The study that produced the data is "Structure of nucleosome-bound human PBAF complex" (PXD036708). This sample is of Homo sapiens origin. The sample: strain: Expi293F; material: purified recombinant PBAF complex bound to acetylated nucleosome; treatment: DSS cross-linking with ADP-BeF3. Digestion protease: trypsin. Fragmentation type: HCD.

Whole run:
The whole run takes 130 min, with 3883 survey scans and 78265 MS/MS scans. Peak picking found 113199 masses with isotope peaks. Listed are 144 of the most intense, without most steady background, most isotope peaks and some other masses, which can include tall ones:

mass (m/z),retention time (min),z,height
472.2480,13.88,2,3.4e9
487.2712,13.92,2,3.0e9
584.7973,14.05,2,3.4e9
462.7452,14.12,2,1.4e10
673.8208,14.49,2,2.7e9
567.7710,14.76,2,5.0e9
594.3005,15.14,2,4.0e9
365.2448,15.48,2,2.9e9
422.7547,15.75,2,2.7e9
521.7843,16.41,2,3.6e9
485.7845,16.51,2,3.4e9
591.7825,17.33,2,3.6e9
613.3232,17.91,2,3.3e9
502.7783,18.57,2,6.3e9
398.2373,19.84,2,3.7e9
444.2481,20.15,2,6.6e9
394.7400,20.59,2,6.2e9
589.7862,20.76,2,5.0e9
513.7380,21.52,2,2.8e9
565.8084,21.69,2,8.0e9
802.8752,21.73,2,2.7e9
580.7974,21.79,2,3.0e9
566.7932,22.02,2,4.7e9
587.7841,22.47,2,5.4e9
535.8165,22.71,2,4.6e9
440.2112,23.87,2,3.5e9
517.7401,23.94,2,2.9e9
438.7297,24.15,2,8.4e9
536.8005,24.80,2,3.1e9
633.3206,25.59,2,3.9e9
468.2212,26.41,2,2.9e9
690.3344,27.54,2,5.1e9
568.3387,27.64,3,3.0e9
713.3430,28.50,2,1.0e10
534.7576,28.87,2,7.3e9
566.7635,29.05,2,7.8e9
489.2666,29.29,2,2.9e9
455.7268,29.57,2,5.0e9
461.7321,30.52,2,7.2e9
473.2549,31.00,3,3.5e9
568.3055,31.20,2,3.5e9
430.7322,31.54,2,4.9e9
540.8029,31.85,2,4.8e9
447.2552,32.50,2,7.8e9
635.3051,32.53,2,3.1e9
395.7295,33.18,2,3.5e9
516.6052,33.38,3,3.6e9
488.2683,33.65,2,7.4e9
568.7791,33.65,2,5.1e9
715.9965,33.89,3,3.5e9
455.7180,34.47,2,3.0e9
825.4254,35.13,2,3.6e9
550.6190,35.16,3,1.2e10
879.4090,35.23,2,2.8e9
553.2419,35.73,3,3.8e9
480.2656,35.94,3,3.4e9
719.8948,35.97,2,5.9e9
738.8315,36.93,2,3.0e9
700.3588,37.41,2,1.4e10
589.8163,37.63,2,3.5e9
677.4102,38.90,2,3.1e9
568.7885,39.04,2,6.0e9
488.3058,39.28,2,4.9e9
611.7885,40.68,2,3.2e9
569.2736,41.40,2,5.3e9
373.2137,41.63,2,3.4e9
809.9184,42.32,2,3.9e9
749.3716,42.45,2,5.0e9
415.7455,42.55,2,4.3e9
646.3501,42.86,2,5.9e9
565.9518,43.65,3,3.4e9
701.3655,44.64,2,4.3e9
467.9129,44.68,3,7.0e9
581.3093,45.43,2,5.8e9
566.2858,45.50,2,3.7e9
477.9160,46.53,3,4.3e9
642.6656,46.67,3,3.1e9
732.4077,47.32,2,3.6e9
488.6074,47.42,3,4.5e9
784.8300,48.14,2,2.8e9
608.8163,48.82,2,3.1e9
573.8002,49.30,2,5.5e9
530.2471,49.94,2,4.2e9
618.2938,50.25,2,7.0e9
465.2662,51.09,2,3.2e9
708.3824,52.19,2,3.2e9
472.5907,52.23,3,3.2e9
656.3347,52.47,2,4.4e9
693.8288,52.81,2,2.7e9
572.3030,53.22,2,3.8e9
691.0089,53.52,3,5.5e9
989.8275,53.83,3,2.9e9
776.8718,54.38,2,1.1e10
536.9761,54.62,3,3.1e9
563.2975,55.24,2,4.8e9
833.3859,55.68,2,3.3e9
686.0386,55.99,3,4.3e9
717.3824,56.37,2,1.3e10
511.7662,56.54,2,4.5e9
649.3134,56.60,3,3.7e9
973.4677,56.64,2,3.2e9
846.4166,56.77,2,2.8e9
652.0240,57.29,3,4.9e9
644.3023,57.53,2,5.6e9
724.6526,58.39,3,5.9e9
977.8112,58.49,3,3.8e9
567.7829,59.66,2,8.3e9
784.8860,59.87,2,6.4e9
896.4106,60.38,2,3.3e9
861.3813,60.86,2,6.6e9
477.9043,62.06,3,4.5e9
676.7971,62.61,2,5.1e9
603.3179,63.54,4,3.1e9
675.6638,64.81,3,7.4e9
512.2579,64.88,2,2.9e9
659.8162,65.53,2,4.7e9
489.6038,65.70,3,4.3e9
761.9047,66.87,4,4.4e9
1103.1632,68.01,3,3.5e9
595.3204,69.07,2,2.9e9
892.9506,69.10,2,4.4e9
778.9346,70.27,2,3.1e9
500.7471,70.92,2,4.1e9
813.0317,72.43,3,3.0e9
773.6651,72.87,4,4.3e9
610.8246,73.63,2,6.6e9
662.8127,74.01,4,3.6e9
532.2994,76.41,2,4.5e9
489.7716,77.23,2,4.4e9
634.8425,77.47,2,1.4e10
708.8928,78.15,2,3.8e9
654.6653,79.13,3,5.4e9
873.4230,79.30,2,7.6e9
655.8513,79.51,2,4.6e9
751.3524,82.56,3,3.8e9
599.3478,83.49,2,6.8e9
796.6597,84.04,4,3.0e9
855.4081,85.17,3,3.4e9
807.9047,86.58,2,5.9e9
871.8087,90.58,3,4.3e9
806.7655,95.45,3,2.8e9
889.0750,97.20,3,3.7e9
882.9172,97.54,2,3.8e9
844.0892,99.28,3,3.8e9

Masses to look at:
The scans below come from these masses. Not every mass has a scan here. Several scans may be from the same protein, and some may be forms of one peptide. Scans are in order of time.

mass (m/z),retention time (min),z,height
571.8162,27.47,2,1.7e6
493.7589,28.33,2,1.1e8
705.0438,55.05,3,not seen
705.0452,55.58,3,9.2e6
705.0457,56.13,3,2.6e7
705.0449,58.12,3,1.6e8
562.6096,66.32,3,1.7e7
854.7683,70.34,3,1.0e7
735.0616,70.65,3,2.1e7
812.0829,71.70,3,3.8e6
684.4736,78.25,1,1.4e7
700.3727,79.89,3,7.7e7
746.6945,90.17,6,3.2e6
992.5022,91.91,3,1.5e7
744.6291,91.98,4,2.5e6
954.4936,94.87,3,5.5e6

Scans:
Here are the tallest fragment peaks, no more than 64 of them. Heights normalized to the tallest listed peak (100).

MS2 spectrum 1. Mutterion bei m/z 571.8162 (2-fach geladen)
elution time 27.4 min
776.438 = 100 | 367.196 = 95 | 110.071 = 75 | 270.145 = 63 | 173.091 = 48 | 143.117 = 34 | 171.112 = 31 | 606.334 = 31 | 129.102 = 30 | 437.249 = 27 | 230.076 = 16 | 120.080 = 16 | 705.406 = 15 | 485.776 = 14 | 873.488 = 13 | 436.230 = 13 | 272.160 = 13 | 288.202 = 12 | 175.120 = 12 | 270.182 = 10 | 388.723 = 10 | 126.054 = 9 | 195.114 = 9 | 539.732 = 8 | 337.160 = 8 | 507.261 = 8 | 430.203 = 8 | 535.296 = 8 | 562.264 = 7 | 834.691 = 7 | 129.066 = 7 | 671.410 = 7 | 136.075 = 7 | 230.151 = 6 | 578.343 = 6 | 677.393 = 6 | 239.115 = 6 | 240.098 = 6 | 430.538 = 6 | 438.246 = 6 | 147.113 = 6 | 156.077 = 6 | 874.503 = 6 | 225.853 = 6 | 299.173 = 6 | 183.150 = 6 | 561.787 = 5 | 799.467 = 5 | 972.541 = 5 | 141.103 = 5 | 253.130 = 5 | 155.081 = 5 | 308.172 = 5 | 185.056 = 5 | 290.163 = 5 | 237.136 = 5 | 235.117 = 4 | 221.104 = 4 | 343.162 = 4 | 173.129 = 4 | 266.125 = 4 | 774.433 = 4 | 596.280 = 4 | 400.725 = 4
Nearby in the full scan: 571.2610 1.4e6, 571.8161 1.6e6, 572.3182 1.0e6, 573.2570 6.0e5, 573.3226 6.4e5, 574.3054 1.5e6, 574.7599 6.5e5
Possible sequences:
#1 AVVAQHVAPPPG (confidence 99%)
Fragment matches:
- 776.44: b8
- 367.20: y4
- 110.07: imm(H)
- 270.15: y3
- 173.09: y2
- 143.12: a2
- 171.11: b2
- 606.33: b6
- 437.25: b9^2
- 705.41: b7
- 485.78: b10^2
- 873.49: b9
- 436.23: int. VAQH
- 270.18: b3
- 388.72: b8^2
- 195.11: int. PP
- 337.16: int. AQH
- 578.34: a6
- 155.08: y2-H2O
- 308.17: int. HVA
- 237.14: int. HV
- 266.13: int. QH

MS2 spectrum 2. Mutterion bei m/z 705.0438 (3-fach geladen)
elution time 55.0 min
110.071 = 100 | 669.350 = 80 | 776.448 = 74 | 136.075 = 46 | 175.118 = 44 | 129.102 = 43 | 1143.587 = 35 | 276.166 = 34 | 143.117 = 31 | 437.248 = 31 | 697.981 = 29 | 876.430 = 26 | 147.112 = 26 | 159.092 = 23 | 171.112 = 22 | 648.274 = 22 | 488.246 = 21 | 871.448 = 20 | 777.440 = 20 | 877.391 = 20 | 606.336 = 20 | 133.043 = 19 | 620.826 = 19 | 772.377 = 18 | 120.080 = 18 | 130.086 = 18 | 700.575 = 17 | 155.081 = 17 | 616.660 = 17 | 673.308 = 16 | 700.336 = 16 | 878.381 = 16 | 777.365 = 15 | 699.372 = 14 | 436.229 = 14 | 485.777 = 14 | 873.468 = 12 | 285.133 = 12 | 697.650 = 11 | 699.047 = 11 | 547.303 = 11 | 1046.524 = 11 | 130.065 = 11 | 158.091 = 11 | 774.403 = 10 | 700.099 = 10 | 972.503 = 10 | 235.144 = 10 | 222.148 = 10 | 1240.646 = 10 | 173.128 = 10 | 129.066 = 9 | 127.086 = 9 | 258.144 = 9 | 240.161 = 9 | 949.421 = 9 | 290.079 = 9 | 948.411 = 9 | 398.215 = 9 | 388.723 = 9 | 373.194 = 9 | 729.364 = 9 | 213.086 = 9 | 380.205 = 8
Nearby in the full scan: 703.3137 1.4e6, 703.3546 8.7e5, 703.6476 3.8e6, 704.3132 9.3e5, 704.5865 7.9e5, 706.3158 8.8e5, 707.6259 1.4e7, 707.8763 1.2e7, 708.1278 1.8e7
Possible sequences:
#1 AVVAQHVAPPPGIVE(+57.02)IDSEK (confidence 20%)
#2 AVVAQHVAPPPGIVEID(+57.02)SEK (confidence 15%)
The doubt is over which residue is modified.
Fragment matches (first sequence):
- 110.07: imm(H)
- 669.35: y12^2
- 776.45: b8
- 129.10: y1-H2O
- 1143.59: y10
- 143.12: a2
- 437.25: b9^2
- 876.43: y7
- 147.11: y1
- 171.11: b2
- 606.34: b6
- 620.83: y11^2
- 130.09: y1-NH3
- 155.08: int. PG
- 777.37: y6
- 699.37: prec-NH3^3
- 436.23: int. VAQH
- 485.78: b10^2
- 699.05: prec-H2O^3
- 1046.52: y9
- 1240.65: y11
- 127.09: int. PG-CO
- 258.14: y2-H2O
- 388.72: b8^2
- 380.21: b8-NH3^2

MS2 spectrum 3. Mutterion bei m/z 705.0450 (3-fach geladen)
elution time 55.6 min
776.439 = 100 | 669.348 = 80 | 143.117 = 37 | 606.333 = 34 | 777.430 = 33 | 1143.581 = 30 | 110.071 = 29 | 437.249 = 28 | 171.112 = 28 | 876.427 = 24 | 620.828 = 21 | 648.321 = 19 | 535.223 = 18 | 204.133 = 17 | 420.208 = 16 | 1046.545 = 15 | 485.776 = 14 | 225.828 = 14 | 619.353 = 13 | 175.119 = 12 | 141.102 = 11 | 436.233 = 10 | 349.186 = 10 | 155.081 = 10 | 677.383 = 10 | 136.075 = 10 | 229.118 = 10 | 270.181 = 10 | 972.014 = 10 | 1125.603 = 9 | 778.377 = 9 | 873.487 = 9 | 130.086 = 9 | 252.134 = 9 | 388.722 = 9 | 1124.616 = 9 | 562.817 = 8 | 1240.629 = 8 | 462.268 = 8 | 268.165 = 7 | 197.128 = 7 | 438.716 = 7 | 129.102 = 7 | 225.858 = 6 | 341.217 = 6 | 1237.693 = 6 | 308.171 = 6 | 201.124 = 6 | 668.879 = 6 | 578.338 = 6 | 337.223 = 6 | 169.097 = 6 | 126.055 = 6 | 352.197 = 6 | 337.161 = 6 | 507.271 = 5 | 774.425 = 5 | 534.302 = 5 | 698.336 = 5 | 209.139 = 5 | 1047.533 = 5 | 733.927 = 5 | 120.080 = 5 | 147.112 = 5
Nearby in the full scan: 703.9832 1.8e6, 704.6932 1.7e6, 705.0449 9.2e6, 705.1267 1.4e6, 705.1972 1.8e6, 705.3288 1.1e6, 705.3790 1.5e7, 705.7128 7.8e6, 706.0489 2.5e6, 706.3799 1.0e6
Compared with scan 1, this peptide measures about 970.50 Da heavier. Shared peaks include that scan's b2, b3, b6, b8, b8^2, b9, b9^2 and b10^2. Moved by the same mass: that scan's y2 to 1143.58 (y10 here), y3 to 1240.63 (y11 here).
Possible sequences:
#1 AVVAQHVAPPPGIVEIDSE(+57.02)K (confidence 70%)
Fragment matches:
- 776.44: b8
- 669.35: y12^2
- 143.12: a2
- 606.33: b6
- 1143.58: y10
- 110.07: imm(H)
- 437.25: b9^2
- 171.11: b2
- 876.43: y7
- 620.83: y11^2
- 648.32: y5
- 420.21: y3
- 1046.55: y9
- 485.78: b10^2
- 619.35: b13^2
- 141.10: int. AP-CO
- 349.19: int. PPPG
- 155.08: int. PG
- 229.12: int. VE
- 270.18: b3
- 972.01: y18^2
- 873.49: b9
- 130.09: y1-NH3
- 252.13: int. PPG
- 388.72: b8^2
- 1124.62: b12
- 562.82: b12^2
- 1240.63: y11
- 462.27: int. PPPGI
- 268.17: int. VAP
- 438.72: y7^2
- 129.10: y1-H2O
- 341.22: b4
- 1237.69: b13
- 308.17: int. HVA
- 201.12: int. VE-CO
- 668.88: b14^2
- 578.34: a6
- 169.10: int. AP
- 337.16: int. AQH
- 534.30: b11^2
- 147.11: y1

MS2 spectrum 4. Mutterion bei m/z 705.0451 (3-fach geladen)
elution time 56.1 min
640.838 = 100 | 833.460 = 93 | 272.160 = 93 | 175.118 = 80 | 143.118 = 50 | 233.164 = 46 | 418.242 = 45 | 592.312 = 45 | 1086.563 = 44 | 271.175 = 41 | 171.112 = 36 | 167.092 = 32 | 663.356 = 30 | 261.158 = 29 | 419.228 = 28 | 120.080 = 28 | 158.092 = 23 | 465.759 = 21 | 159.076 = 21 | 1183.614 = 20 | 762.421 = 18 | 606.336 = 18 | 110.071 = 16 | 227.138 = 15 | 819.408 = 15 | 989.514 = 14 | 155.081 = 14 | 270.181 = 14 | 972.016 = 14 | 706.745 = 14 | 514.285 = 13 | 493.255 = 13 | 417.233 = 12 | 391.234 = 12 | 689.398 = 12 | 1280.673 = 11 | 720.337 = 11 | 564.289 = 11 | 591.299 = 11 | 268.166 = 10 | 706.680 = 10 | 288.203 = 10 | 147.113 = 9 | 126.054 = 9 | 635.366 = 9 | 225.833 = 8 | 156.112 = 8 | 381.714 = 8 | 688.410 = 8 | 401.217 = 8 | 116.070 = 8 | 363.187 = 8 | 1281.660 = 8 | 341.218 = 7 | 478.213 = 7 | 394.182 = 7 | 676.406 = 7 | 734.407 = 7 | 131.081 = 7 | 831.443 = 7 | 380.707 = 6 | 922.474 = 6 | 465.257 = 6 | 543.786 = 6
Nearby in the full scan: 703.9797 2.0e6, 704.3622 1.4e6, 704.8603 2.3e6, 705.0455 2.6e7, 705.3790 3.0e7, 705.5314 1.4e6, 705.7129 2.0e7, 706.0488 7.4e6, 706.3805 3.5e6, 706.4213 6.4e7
Possible sequences:
#1 AVVAQH(+57.02)VAPPPGIVEIDSEK (confidence 70%)
Fragment matches:
- 640.84: y12^2
- 833.46: b8
- 143.12: a2
- 592.31: y11^2
- 1086.56: y10
- 171.11: b2
- 663.36: b6
- 465.76: b9^2
- 1183.61: y11
- 762.42: b7
- 110.07: imm(H)
- 819.41: y7
- 989.51: y9
- 155.08: int. PG
- 270.18: b3
- 972.02: y18^2
- 514.29: b10^2
- 417.23: b8^2
- 1280.67: y12
- 720.34: y6
- 591.30: y5
- 268.17: int. VAP
- 147.11: y1
- 381.71: b7^2
- 363.19: y3
- 341.22: b4
- 478.21: y4
- 394.18: int. AQH(+57.02)
- 922.47: y17^2
- 543.79: y10^2

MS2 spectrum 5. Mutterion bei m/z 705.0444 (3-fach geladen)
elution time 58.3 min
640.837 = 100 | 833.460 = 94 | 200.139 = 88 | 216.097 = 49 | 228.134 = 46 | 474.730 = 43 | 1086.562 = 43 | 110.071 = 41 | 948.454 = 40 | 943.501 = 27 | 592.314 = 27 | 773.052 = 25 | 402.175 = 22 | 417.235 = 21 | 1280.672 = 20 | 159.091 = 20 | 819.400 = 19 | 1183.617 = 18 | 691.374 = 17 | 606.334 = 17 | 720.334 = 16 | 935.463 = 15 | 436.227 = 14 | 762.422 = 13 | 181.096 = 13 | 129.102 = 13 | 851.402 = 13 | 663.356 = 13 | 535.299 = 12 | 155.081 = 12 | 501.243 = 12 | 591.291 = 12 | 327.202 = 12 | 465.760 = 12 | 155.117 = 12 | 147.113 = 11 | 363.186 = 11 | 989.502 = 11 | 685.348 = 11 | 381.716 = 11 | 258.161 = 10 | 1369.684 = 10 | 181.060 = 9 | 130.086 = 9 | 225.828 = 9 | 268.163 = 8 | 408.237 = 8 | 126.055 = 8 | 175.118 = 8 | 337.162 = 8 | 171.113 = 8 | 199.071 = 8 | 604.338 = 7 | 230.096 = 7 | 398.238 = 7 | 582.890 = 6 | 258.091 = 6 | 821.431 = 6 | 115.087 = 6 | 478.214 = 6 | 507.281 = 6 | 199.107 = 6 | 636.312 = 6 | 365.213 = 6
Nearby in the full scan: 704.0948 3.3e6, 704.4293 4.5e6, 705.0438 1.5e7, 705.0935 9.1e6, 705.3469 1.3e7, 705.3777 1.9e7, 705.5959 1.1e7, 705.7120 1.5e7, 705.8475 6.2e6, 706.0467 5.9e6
Possible sequences:
#1 (+57.02)-AVVAQHVAPPPGIVEIDSEK (confidence 70%)
Fragment matches:
- 640.84: y12^2
- 833.46: b8
- 200.14: a2
- 228.13: b2
- 1086.56: y10
- 110.07: imm(H)
- 943.50: y18^2
- 592.31: y11^2
- 417.24: b8^2
- 1280.67: y12
- 819.40: y7
- 1183.62: y11
- 720.33: y6
- 436.23: int. VAQH
- 762.42: b7
- 129.10: y1-H2O
- 663.36: b6
- 155.08: int. PG
- 591.29: y5
- 327.20: b3
- 465.76: b9^2
- 147.11: y1
- 363.19: y3
- 989.50: y9
- 381.72: b7^2
- 130.09: y1-NH3
- 268.16: int. VAP
- 337.16: int. AQH
- 171.11: int. VA
- 398.24: b4
- 478.21: y4

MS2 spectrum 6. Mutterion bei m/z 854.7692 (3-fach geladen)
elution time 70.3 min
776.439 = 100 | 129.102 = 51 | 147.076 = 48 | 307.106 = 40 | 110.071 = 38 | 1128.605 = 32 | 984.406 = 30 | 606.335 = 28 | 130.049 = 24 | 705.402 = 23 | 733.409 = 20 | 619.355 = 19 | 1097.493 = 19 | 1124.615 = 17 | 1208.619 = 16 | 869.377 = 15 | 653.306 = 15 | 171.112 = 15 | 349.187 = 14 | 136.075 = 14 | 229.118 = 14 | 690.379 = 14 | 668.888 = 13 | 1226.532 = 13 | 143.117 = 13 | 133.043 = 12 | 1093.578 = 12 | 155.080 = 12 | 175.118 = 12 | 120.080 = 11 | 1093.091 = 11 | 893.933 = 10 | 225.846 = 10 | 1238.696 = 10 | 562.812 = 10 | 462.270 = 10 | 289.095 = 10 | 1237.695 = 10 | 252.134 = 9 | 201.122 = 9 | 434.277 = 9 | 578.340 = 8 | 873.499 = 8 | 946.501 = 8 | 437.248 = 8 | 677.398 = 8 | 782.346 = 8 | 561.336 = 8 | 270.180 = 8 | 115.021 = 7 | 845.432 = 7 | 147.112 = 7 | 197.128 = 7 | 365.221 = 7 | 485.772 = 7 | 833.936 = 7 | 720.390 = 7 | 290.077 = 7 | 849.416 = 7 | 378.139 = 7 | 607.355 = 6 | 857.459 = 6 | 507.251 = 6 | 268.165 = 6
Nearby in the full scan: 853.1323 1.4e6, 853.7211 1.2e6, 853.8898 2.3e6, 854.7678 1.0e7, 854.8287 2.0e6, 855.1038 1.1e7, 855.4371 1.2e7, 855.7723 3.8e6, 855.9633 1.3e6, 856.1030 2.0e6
Relative to scan 1, the neutral mass is about 1419.67 Da heavier. Recurring here: scan 1's b2, b3, b6, b7, b8, b9, b9^2 and b10^2.
Possible sequences:
#1 AVVAQHVAPPPGIVEIDSEKFAC(+57.02)Q (confidence 99%)
Fragment matches:
- 776.44: b8
- 147.08: y1
- 307.11: y2
- 110.07: imm(H)
- 1128.61: b22^2
- 984.41: y8
- 606.34: b6
- 130.05: y1-NH3
- 705.40: b7
- 733.41: b15^2
- 619.36: b13^2
- 1097.49: y9
- 1124.62: b12
- 1208.62: b23^2
- 869.38: y7
- 653.31: y5
- 171.11: b2
- 349.19: int. PPPG
- 229.12: int. VE
- 668.89: b14^2
- 1226.53: y10
- 143.12: a2
- 133.04: imm(C(cam))
- 155.08: int. PG
- 120.08: imm(F)
- 1093.09: b21^2
- 893.93: y16^2
- 1238.70: b13+i
- 562.81: b12^2
- 462.27: int. PPPGI
- 289.10: y2-H2O
- 1237.70: b13
- 252.13: int. PPG
- 201.12: int. VE-CO
- 578.34: a6
- 873.50: b9
- 946.50: b19-H2O^2
- 437.25: b9^2
- 782.35: y6
- 561.34: int. PPPGIV
- 270.18: b3
- 485.77: b10^2
- 290.08: y2-NH3
- 378.14: y3
- 268.17: int. VAP

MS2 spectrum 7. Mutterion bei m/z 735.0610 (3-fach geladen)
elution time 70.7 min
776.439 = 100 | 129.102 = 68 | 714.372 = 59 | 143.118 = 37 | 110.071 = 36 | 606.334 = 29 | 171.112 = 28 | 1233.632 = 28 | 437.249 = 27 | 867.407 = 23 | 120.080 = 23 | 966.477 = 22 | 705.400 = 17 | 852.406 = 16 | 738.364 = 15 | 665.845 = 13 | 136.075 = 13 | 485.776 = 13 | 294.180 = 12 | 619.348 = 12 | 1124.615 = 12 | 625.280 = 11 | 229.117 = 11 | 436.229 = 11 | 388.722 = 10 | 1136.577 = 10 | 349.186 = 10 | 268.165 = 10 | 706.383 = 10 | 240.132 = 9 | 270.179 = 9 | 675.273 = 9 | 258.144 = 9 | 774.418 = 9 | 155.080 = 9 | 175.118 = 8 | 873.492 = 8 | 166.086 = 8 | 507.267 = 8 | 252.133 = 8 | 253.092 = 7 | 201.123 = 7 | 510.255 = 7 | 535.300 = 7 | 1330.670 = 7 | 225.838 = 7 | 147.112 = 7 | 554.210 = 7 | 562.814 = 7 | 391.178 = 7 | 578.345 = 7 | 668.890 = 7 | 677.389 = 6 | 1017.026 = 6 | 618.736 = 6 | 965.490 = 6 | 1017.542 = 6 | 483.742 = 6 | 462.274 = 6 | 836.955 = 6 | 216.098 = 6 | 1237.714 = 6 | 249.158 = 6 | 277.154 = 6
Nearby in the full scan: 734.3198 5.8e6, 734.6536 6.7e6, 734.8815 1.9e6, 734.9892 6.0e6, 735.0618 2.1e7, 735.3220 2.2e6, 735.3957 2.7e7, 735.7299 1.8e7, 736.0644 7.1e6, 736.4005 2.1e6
Against scan 6, this peptide measures about 359.12 Da lighter. Shared peaks include that scan's b9, b9^2, b10^2, b12, b12^2, b13, b13^2 and b14^2. Shifted by that mass: that scan's y5 to 294.18 (y2 here), y7 to 510.26 (y4 here), y8 to 625.28 (y5 here), y9 to 738.36 (y6 here), y10 to 867.41 (y7 here).
Possible sequences:
#1 AVVAQHVAPPPGIVEIDSEKF (confidence 99%)
Fragment matches:
- 776.44: b8
- 714.37: y13^2
- 143.12: a2
- 110.07: imm(H)
- 606.33: b6
- 171.11: b2
- 1233.63: y11
- 437.25: b9^2
- 867.41: y7
- 120.08: imm(F)
- 966.48: y8
- 705.40: b7
- 738.36: y6
- 665.85: y12^2
- 485.78: b10^2
- 294.18: y2
- 619.35: b13^2
- 1124.62: b12
- 625.28: y5
- 229.12: int. VE
- 436.23: int. VAQH
- 388.72: b8^2
- 1136.58: y10
- 349.19: int. PPPG
- 268.17: int. VAP
- 240.13: int. EK-H2O
- 270.18: b3
- 258.14: int. EK
- 155.08: int. PG
- 873.49: b9
- 166.09: y1
- 252.13: int. PPG
- 201.12: int. VE-CO
- 510.26: y4
- 562.81: b12^2
- 668.89: b14^2
- 1017.03: y19^2
- 483.74: y8^2
- 1237.71: b13
- 277.15: y2-NH3

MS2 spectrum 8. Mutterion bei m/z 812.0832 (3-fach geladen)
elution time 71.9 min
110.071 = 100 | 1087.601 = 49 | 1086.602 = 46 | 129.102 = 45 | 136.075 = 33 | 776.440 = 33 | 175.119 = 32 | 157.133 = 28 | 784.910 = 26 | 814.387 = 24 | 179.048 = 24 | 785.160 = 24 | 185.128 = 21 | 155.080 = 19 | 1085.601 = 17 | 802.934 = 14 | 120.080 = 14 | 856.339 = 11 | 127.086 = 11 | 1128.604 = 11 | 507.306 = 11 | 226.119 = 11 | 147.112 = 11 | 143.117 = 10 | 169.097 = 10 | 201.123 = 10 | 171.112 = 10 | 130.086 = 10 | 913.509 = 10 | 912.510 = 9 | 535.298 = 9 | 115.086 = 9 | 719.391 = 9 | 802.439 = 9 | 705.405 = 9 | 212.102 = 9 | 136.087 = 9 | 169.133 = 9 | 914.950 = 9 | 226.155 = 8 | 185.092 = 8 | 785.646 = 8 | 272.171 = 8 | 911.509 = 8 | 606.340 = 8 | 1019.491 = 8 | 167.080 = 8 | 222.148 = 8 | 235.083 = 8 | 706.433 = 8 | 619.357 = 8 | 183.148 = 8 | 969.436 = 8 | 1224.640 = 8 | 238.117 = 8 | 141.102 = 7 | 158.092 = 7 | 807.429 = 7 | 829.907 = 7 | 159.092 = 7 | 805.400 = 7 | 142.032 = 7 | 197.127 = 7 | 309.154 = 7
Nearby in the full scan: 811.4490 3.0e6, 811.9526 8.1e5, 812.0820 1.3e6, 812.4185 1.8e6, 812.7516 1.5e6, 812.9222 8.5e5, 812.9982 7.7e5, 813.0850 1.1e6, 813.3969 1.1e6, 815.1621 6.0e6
Against scan 6, this peptide measures about 128.06 Da lighter. Shared peaks include that scan's b2, b6, b7, b8, b13^2 and b22^2. Shifted by that mass, divided by the ion's charge: scan 6's y2 to 179.05 (y1 here), y8 to 856.34 (y7 here), y9 to 969.44 (y8 here), y16^2 to 829.91 (y15^2 here).
Possible sequences:
#1 AVVAQHVAPPPGIVEIDSEKFAC(+57.02) (confidence 75%)
Fragment matches:
- 110.07: imm(H)
- 776.44: b8
- 179.05: y1
- 120.08: imm(F)
- 856.34: y7
- 1128.60: b22^2
- 143.12: a2
- 171.11: b2
- 705.41: b7
- 914.95: y17^2
- 606.34: b6
- 619.36: b13^2
- 969.44: y8
- 829.91: y15^2

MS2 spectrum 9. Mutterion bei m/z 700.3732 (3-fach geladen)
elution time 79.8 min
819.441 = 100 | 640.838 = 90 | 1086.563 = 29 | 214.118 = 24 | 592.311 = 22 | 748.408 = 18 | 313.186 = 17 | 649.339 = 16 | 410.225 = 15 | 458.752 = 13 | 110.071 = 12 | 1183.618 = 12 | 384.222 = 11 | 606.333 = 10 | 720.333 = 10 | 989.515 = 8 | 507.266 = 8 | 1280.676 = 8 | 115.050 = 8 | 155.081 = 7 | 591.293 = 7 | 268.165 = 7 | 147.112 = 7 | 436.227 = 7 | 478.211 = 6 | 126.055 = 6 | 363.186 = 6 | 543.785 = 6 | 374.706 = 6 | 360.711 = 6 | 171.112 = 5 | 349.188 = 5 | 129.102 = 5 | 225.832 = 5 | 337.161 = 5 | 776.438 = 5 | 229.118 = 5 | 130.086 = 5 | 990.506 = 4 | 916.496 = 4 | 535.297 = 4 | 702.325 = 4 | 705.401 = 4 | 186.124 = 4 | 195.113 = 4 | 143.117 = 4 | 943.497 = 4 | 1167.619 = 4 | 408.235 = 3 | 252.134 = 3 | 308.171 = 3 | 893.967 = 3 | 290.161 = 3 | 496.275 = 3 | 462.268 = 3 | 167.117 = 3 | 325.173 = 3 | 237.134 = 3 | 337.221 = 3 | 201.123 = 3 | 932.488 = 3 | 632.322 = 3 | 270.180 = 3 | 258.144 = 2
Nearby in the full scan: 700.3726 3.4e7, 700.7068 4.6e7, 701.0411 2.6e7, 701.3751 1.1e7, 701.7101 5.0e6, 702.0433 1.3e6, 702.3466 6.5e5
Possible sequences:
#1 (+43.01)-AVVAQHVAPPPGIVEIDSEK (confidence 85%)
Fragment matches:
- 819.44: b8
- 640.84: y12^2
- 1086.56: y10
- 214.12: b2
- 592.31: y11^2
- 748.41: b7
- 313.19: b3
- 649.34: b6
- 410.23: b8^2
- 458.75: b9^2
- 110.07: imm(H)
- 1183.62: y11
- 384.22: b4
- 720.33: y6
- 989.52: y9
- 1280.68: y12
- 115.05: b1
- 155.08: int. PG
- 591.29: y5
- 268.17: int. VAP
- 147.11: y1
- 436.23: int. VAQH
- 478.21: y4
- 363.19: y3
- 543.79: y10^2
- 374.71: b7^2
- 171.11: int. VA
- 349.19: int. PPPG
- 129.10: y1-H2O
- 337.16: int. AQH
- 229.12: int. VE
- 130.09: y1-NH3
- 916.50: b9
- 702.33: y6-H2O
- 186.12: a2
- 195.11: int. PP
- 143.12: int. VA-CO
- 943.50: y18^2
- 1167.62: b12
- 252.13: int. PPG
- 308.17: int. HVA
- 893.97: y17^2
- 496.28: int. PGIVE
- 462.27: int. PPPGI
- 167.12: int. PP-CO
- 325.17: b6^2
- 237.13: int. HV
- 201.12: int. VE-CO
- 932.49: y8
- 270.18: int. VVA
- 258.14: y2-H2O

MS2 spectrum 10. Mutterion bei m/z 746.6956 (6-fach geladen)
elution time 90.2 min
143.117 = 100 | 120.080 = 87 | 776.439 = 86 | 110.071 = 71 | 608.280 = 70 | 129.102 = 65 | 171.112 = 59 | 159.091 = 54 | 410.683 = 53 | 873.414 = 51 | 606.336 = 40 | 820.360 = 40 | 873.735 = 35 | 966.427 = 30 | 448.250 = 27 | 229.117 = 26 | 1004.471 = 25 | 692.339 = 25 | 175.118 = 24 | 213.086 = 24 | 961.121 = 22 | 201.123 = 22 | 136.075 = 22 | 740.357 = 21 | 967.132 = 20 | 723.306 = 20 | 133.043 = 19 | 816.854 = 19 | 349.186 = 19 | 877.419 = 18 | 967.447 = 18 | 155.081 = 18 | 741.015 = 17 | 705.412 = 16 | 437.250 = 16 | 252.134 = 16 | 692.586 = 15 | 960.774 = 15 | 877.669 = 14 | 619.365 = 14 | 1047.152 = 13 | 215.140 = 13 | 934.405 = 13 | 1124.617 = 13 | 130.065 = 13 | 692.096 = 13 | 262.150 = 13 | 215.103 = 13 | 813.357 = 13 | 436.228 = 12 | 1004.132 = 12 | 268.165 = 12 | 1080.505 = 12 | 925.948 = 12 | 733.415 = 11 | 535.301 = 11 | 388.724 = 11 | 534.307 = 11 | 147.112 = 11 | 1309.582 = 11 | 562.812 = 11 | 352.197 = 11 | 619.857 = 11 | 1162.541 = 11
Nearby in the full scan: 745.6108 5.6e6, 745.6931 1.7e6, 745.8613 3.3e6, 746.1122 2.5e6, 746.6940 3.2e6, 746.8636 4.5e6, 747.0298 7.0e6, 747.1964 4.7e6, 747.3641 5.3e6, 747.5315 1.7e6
Relative to scan 6, this peptide measures about 1912.84 Da heavier. Recurring here: scan 6's b2, b6, b8, b9^2, b12, b12^2 and b15^2.
Possible sequences:
#1 AVVAQHVAPPPGIVEIDSEKFAC(+57.02)QWLN(+0.98)AHFEVNPDC(+57.02)SVSR (confidence 90%)
Fragment matches:
- 143.12: a2
- 120.08: imm(F)
- 776.44: b8
- 110.07: imm(H)
- 608.28: y5
- 171.11: b2
- 159.09: imm(W)
- 410.68: y7^2
- 606.34: b6
- 820.36: y7
- 966.43: y16^2
- 448.25: y4
- 229.12: int. VE
- 175.12: y1
- 213.09: int. PD
- 201.12: int. VE-CO
- 723.31: y6
- 133.04: imm(C(cam))
- 816.85: y14^2
- 349.19: int. PPPG
- 155.08: int. PG
- 437.25: b9^2
- 252.13: int. PPG
- 934.41: y8
- 1124.62: b12
- 262.15: y2
- 813.36: y20^3
- 436.23: int. VAQH
- 268.17: int. VAP
- 733.42: b15^2
- 388.72: b8^2
- 534.31: b11^2
- 1309.58: y11
- 562.81: b12^2

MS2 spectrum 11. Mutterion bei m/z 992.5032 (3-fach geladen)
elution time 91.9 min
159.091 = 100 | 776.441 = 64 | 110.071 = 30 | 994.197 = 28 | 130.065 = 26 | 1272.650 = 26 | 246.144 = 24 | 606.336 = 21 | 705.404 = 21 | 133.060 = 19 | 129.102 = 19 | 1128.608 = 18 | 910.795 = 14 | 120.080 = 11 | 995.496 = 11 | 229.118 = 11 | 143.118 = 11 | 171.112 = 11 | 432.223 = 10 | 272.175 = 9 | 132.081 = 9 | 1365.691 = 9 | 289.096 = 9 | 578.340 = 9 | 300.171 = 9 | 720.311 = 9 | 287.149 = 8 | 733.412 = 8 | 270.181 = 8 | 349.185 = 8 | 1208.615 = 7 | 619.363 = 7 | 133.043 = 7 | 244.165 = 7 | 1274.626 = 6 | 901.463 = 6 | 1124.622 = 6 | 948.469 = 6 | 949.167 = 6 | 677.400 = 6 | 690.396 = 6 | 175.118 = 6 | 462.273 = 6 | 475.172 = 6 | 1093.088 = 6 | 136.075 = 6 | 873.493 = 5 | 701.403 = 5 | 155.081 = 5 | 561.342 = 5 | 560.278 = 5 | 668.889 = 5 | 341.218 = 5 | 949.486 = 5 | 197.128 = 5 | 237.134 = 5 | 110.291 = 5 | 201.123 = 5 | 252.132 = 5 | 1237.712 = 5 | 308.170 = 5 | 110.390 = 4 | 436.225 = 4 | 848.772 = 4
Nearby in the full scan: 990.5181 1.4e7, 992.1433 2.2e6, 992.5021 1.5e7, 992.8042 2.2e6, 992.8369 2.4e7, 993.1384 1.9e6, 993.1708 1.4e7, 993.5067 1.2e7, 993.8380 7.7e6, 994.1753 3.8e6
Relative to scan 6, this peptide measures about 413.20 Da heavier. Shared peaks include scan 6's b12, b13, b13^2, b14^2, b15^2, b21^2, b22^2 and b23^2. Moved by the same mass: scan 6's y1 to 560.28 (y4 here), y2 to 720.31 (y5 here).
Possible sequences:
#1 AVVAQHVAPPPGIVEIDSEKFAC(+57.02)QWLN (confidence 99%)
Fragment matches:
- 159.09: imm(W)
- 776.44: b8
- 110.07: imm(H)
- 1272.65: b24^2
- 246.14: y2
- 606.34: b6
- 705.40: b7
- 133.06: y1
- 1128.61: b22^2
- 120.08: imm(F)
- 229.12: y2-NH3
- 143.12: a2
- 171.11: b2
- 432.22: y3
- 272.18: int. WL-CO
- 1365.69: b25^2
- 289.10: int. C(+57.02)Q
- 578.34: a6
- 300.17: int. WL
- 720.31: y5
- 733.41: b15^2
- 270.18: b3
- 349.19: int. PPPG
- 1208.62: b23^2
- 619.36: b13^2
- 133.04: imm(C(cam))
- 1124.62: b12
- 462.27: int. PPPGI
- 475.17: int. C(+57.02)QW
- 1093.09: b21^2
- 873.49: b9
- 155.08: int. PG
- 561.34: int. PPPGIV
- 560.28: y4
- 668.89: b14^2
- 341.22: b4
- 237.13: int. HV
- 252.13: int. PPG
- 1237.71: b13
- 308.17: int. HVA

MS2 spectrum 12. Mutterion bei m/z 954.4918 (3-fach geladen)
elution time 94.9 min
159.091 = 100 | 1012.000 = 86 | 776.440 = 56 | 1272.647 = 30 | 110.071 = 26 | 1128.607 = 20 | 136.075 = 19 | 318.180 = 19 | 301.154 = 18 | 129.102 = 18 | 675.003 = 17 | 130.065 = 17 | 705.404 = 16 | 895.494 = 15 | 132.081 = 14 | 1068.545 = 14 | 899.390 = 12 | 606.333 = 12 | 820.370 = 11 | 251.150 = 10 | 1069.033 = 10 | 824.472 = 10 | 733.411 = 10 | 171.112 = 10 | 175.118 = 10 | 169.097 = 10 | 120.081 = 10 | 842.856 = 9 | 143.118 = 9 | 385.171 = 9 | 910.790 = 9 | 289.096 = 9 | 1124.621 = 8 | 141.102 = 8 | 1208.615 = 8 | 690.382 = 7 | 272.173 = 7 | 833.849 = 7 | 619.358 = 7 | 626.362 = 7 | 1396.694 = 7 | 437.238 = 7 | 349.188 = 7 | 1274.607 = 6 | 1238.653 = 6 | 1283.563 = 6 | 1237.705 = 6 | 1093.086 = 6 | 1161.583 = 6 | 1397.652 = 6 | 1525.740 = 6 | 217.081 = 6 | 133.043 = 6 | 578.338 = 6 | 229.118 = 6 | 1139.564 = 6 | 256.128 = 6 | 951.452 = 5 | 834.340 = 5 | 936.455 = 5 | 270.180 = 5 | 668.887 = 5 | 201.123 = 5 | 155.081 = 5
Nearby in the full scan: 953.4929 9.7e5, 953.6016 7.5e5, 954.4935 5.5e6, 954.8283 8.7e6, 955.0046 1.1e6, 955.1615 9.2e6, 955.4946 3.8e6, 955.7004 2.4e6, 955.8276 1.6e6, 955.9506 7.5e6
Against scan 11, the neutral mass is about 114.03 Da lighter. Shared peaks include that scan's b13, b13^2, b14^2, b15^2, b21^2, b22^2, b23^2 and b24^2. Shifted by that mass: scan 11's y3 to 318.18 (y2 here).
Possible sequences:
#1 AVVAQHVAPPPGIVEIDSEKFAC(+57.02)QWL (confidence 99%)
Fragment matches:
- 159.09: imm(W)
- 776.44: b8
- 1272.65: b24^2
- 110.07: imm(H)
- 1128.61: b22^2
- 318.18: y2
- 705.40: b7
- 606.33: b6
- 733.41: b15^2
- 171.11: b2
- 169.10: int. AP
- 120.08: imm(F)
- 143.12: a2
- 289.10: int. C(+57.02)Q
- 1124.62: b12
- 141.10: int. AP-CO
- 1208.62: b23^2
- 619.36: b13^2
- 349.19: int. PPPG
- 1283.56: y10
- 1237.71: b13
- 1093.09: b21^2
- 217.08: int. SE
- 133.04: imm(C(cam))
- 578.34: a6
- 229.12: int. VE
- 270.18: b3
- 668.89: b14^2
- 201.12: int. VE-CO
- 155.08: int. PG

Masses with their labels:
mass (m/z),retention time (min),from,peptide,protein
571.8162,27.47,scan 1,AVVAQHVAPPPG,ARID2
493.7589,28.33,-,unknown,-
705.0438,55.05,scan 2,AVVAQHVAPPPGIVE(+57.02)IDSEK (only a guess),"ARID2, if the peptide is right"
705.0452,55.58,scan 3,AVVAQHVAPPPGIVEIDSE(+57.02)K (uncertain),"ARID2, if the peptide is right"
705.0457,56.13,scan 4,AVVAQH(+57.02)VAPPPGIVEIDSEK (uncertain),"ARID2, if the peptide is right"
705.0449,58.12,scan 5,(+57.02)-AVVAQHVAPPPGIVEIDSEK (uncertain),"ARID2, if the peptide is right"
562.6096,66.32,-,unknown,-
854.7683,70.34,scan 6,AVVAQHVAPPPGIVEIDSEKFAC(+57.02)Q,ARID2
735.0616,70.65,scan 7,AVVAQHVAPPPGIVEIDSEKF,ARID2
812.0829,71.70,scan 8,AVVAQHVAPPPGIVEIDSEKFAC(+57.02) (uncertain),"ARID2, if the peptide is right"
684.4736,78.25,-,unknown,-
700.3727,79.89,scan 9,(+43.01)-AVVAQHVAPPPGIVEIDSEK,ARID2
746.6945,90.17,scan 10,AVVAQHVAPPPGIVEIDSEKFAC(+57.02)QWLN(+0.98)AHFEVNPDC(+57.02)SVSR,ARID2
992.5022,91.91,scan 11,AVVAQHVAPPPGIVEIDSEKFAC(+57.02)QWLN,ARID2
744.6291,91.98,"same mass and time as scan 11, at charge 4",AVVAQHVAPPPGIVEIDSEKFAC(+57.02)QWLN,ARID2
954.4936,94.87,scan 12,AVVAQHVAPPPGIVEIDSEKFAC(+57.02)QWL,ARID2

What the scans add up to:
- Scans 1, 6, 7, 9, 10, 11 and 12: 7 peptides of AT-rich interactive domain-containing protein 2 (ARID2, Q68CP9). These scans cover residues 503-542 of its 1835 residues. Scans 2, 3, 4, 5 and 8 may belong here too.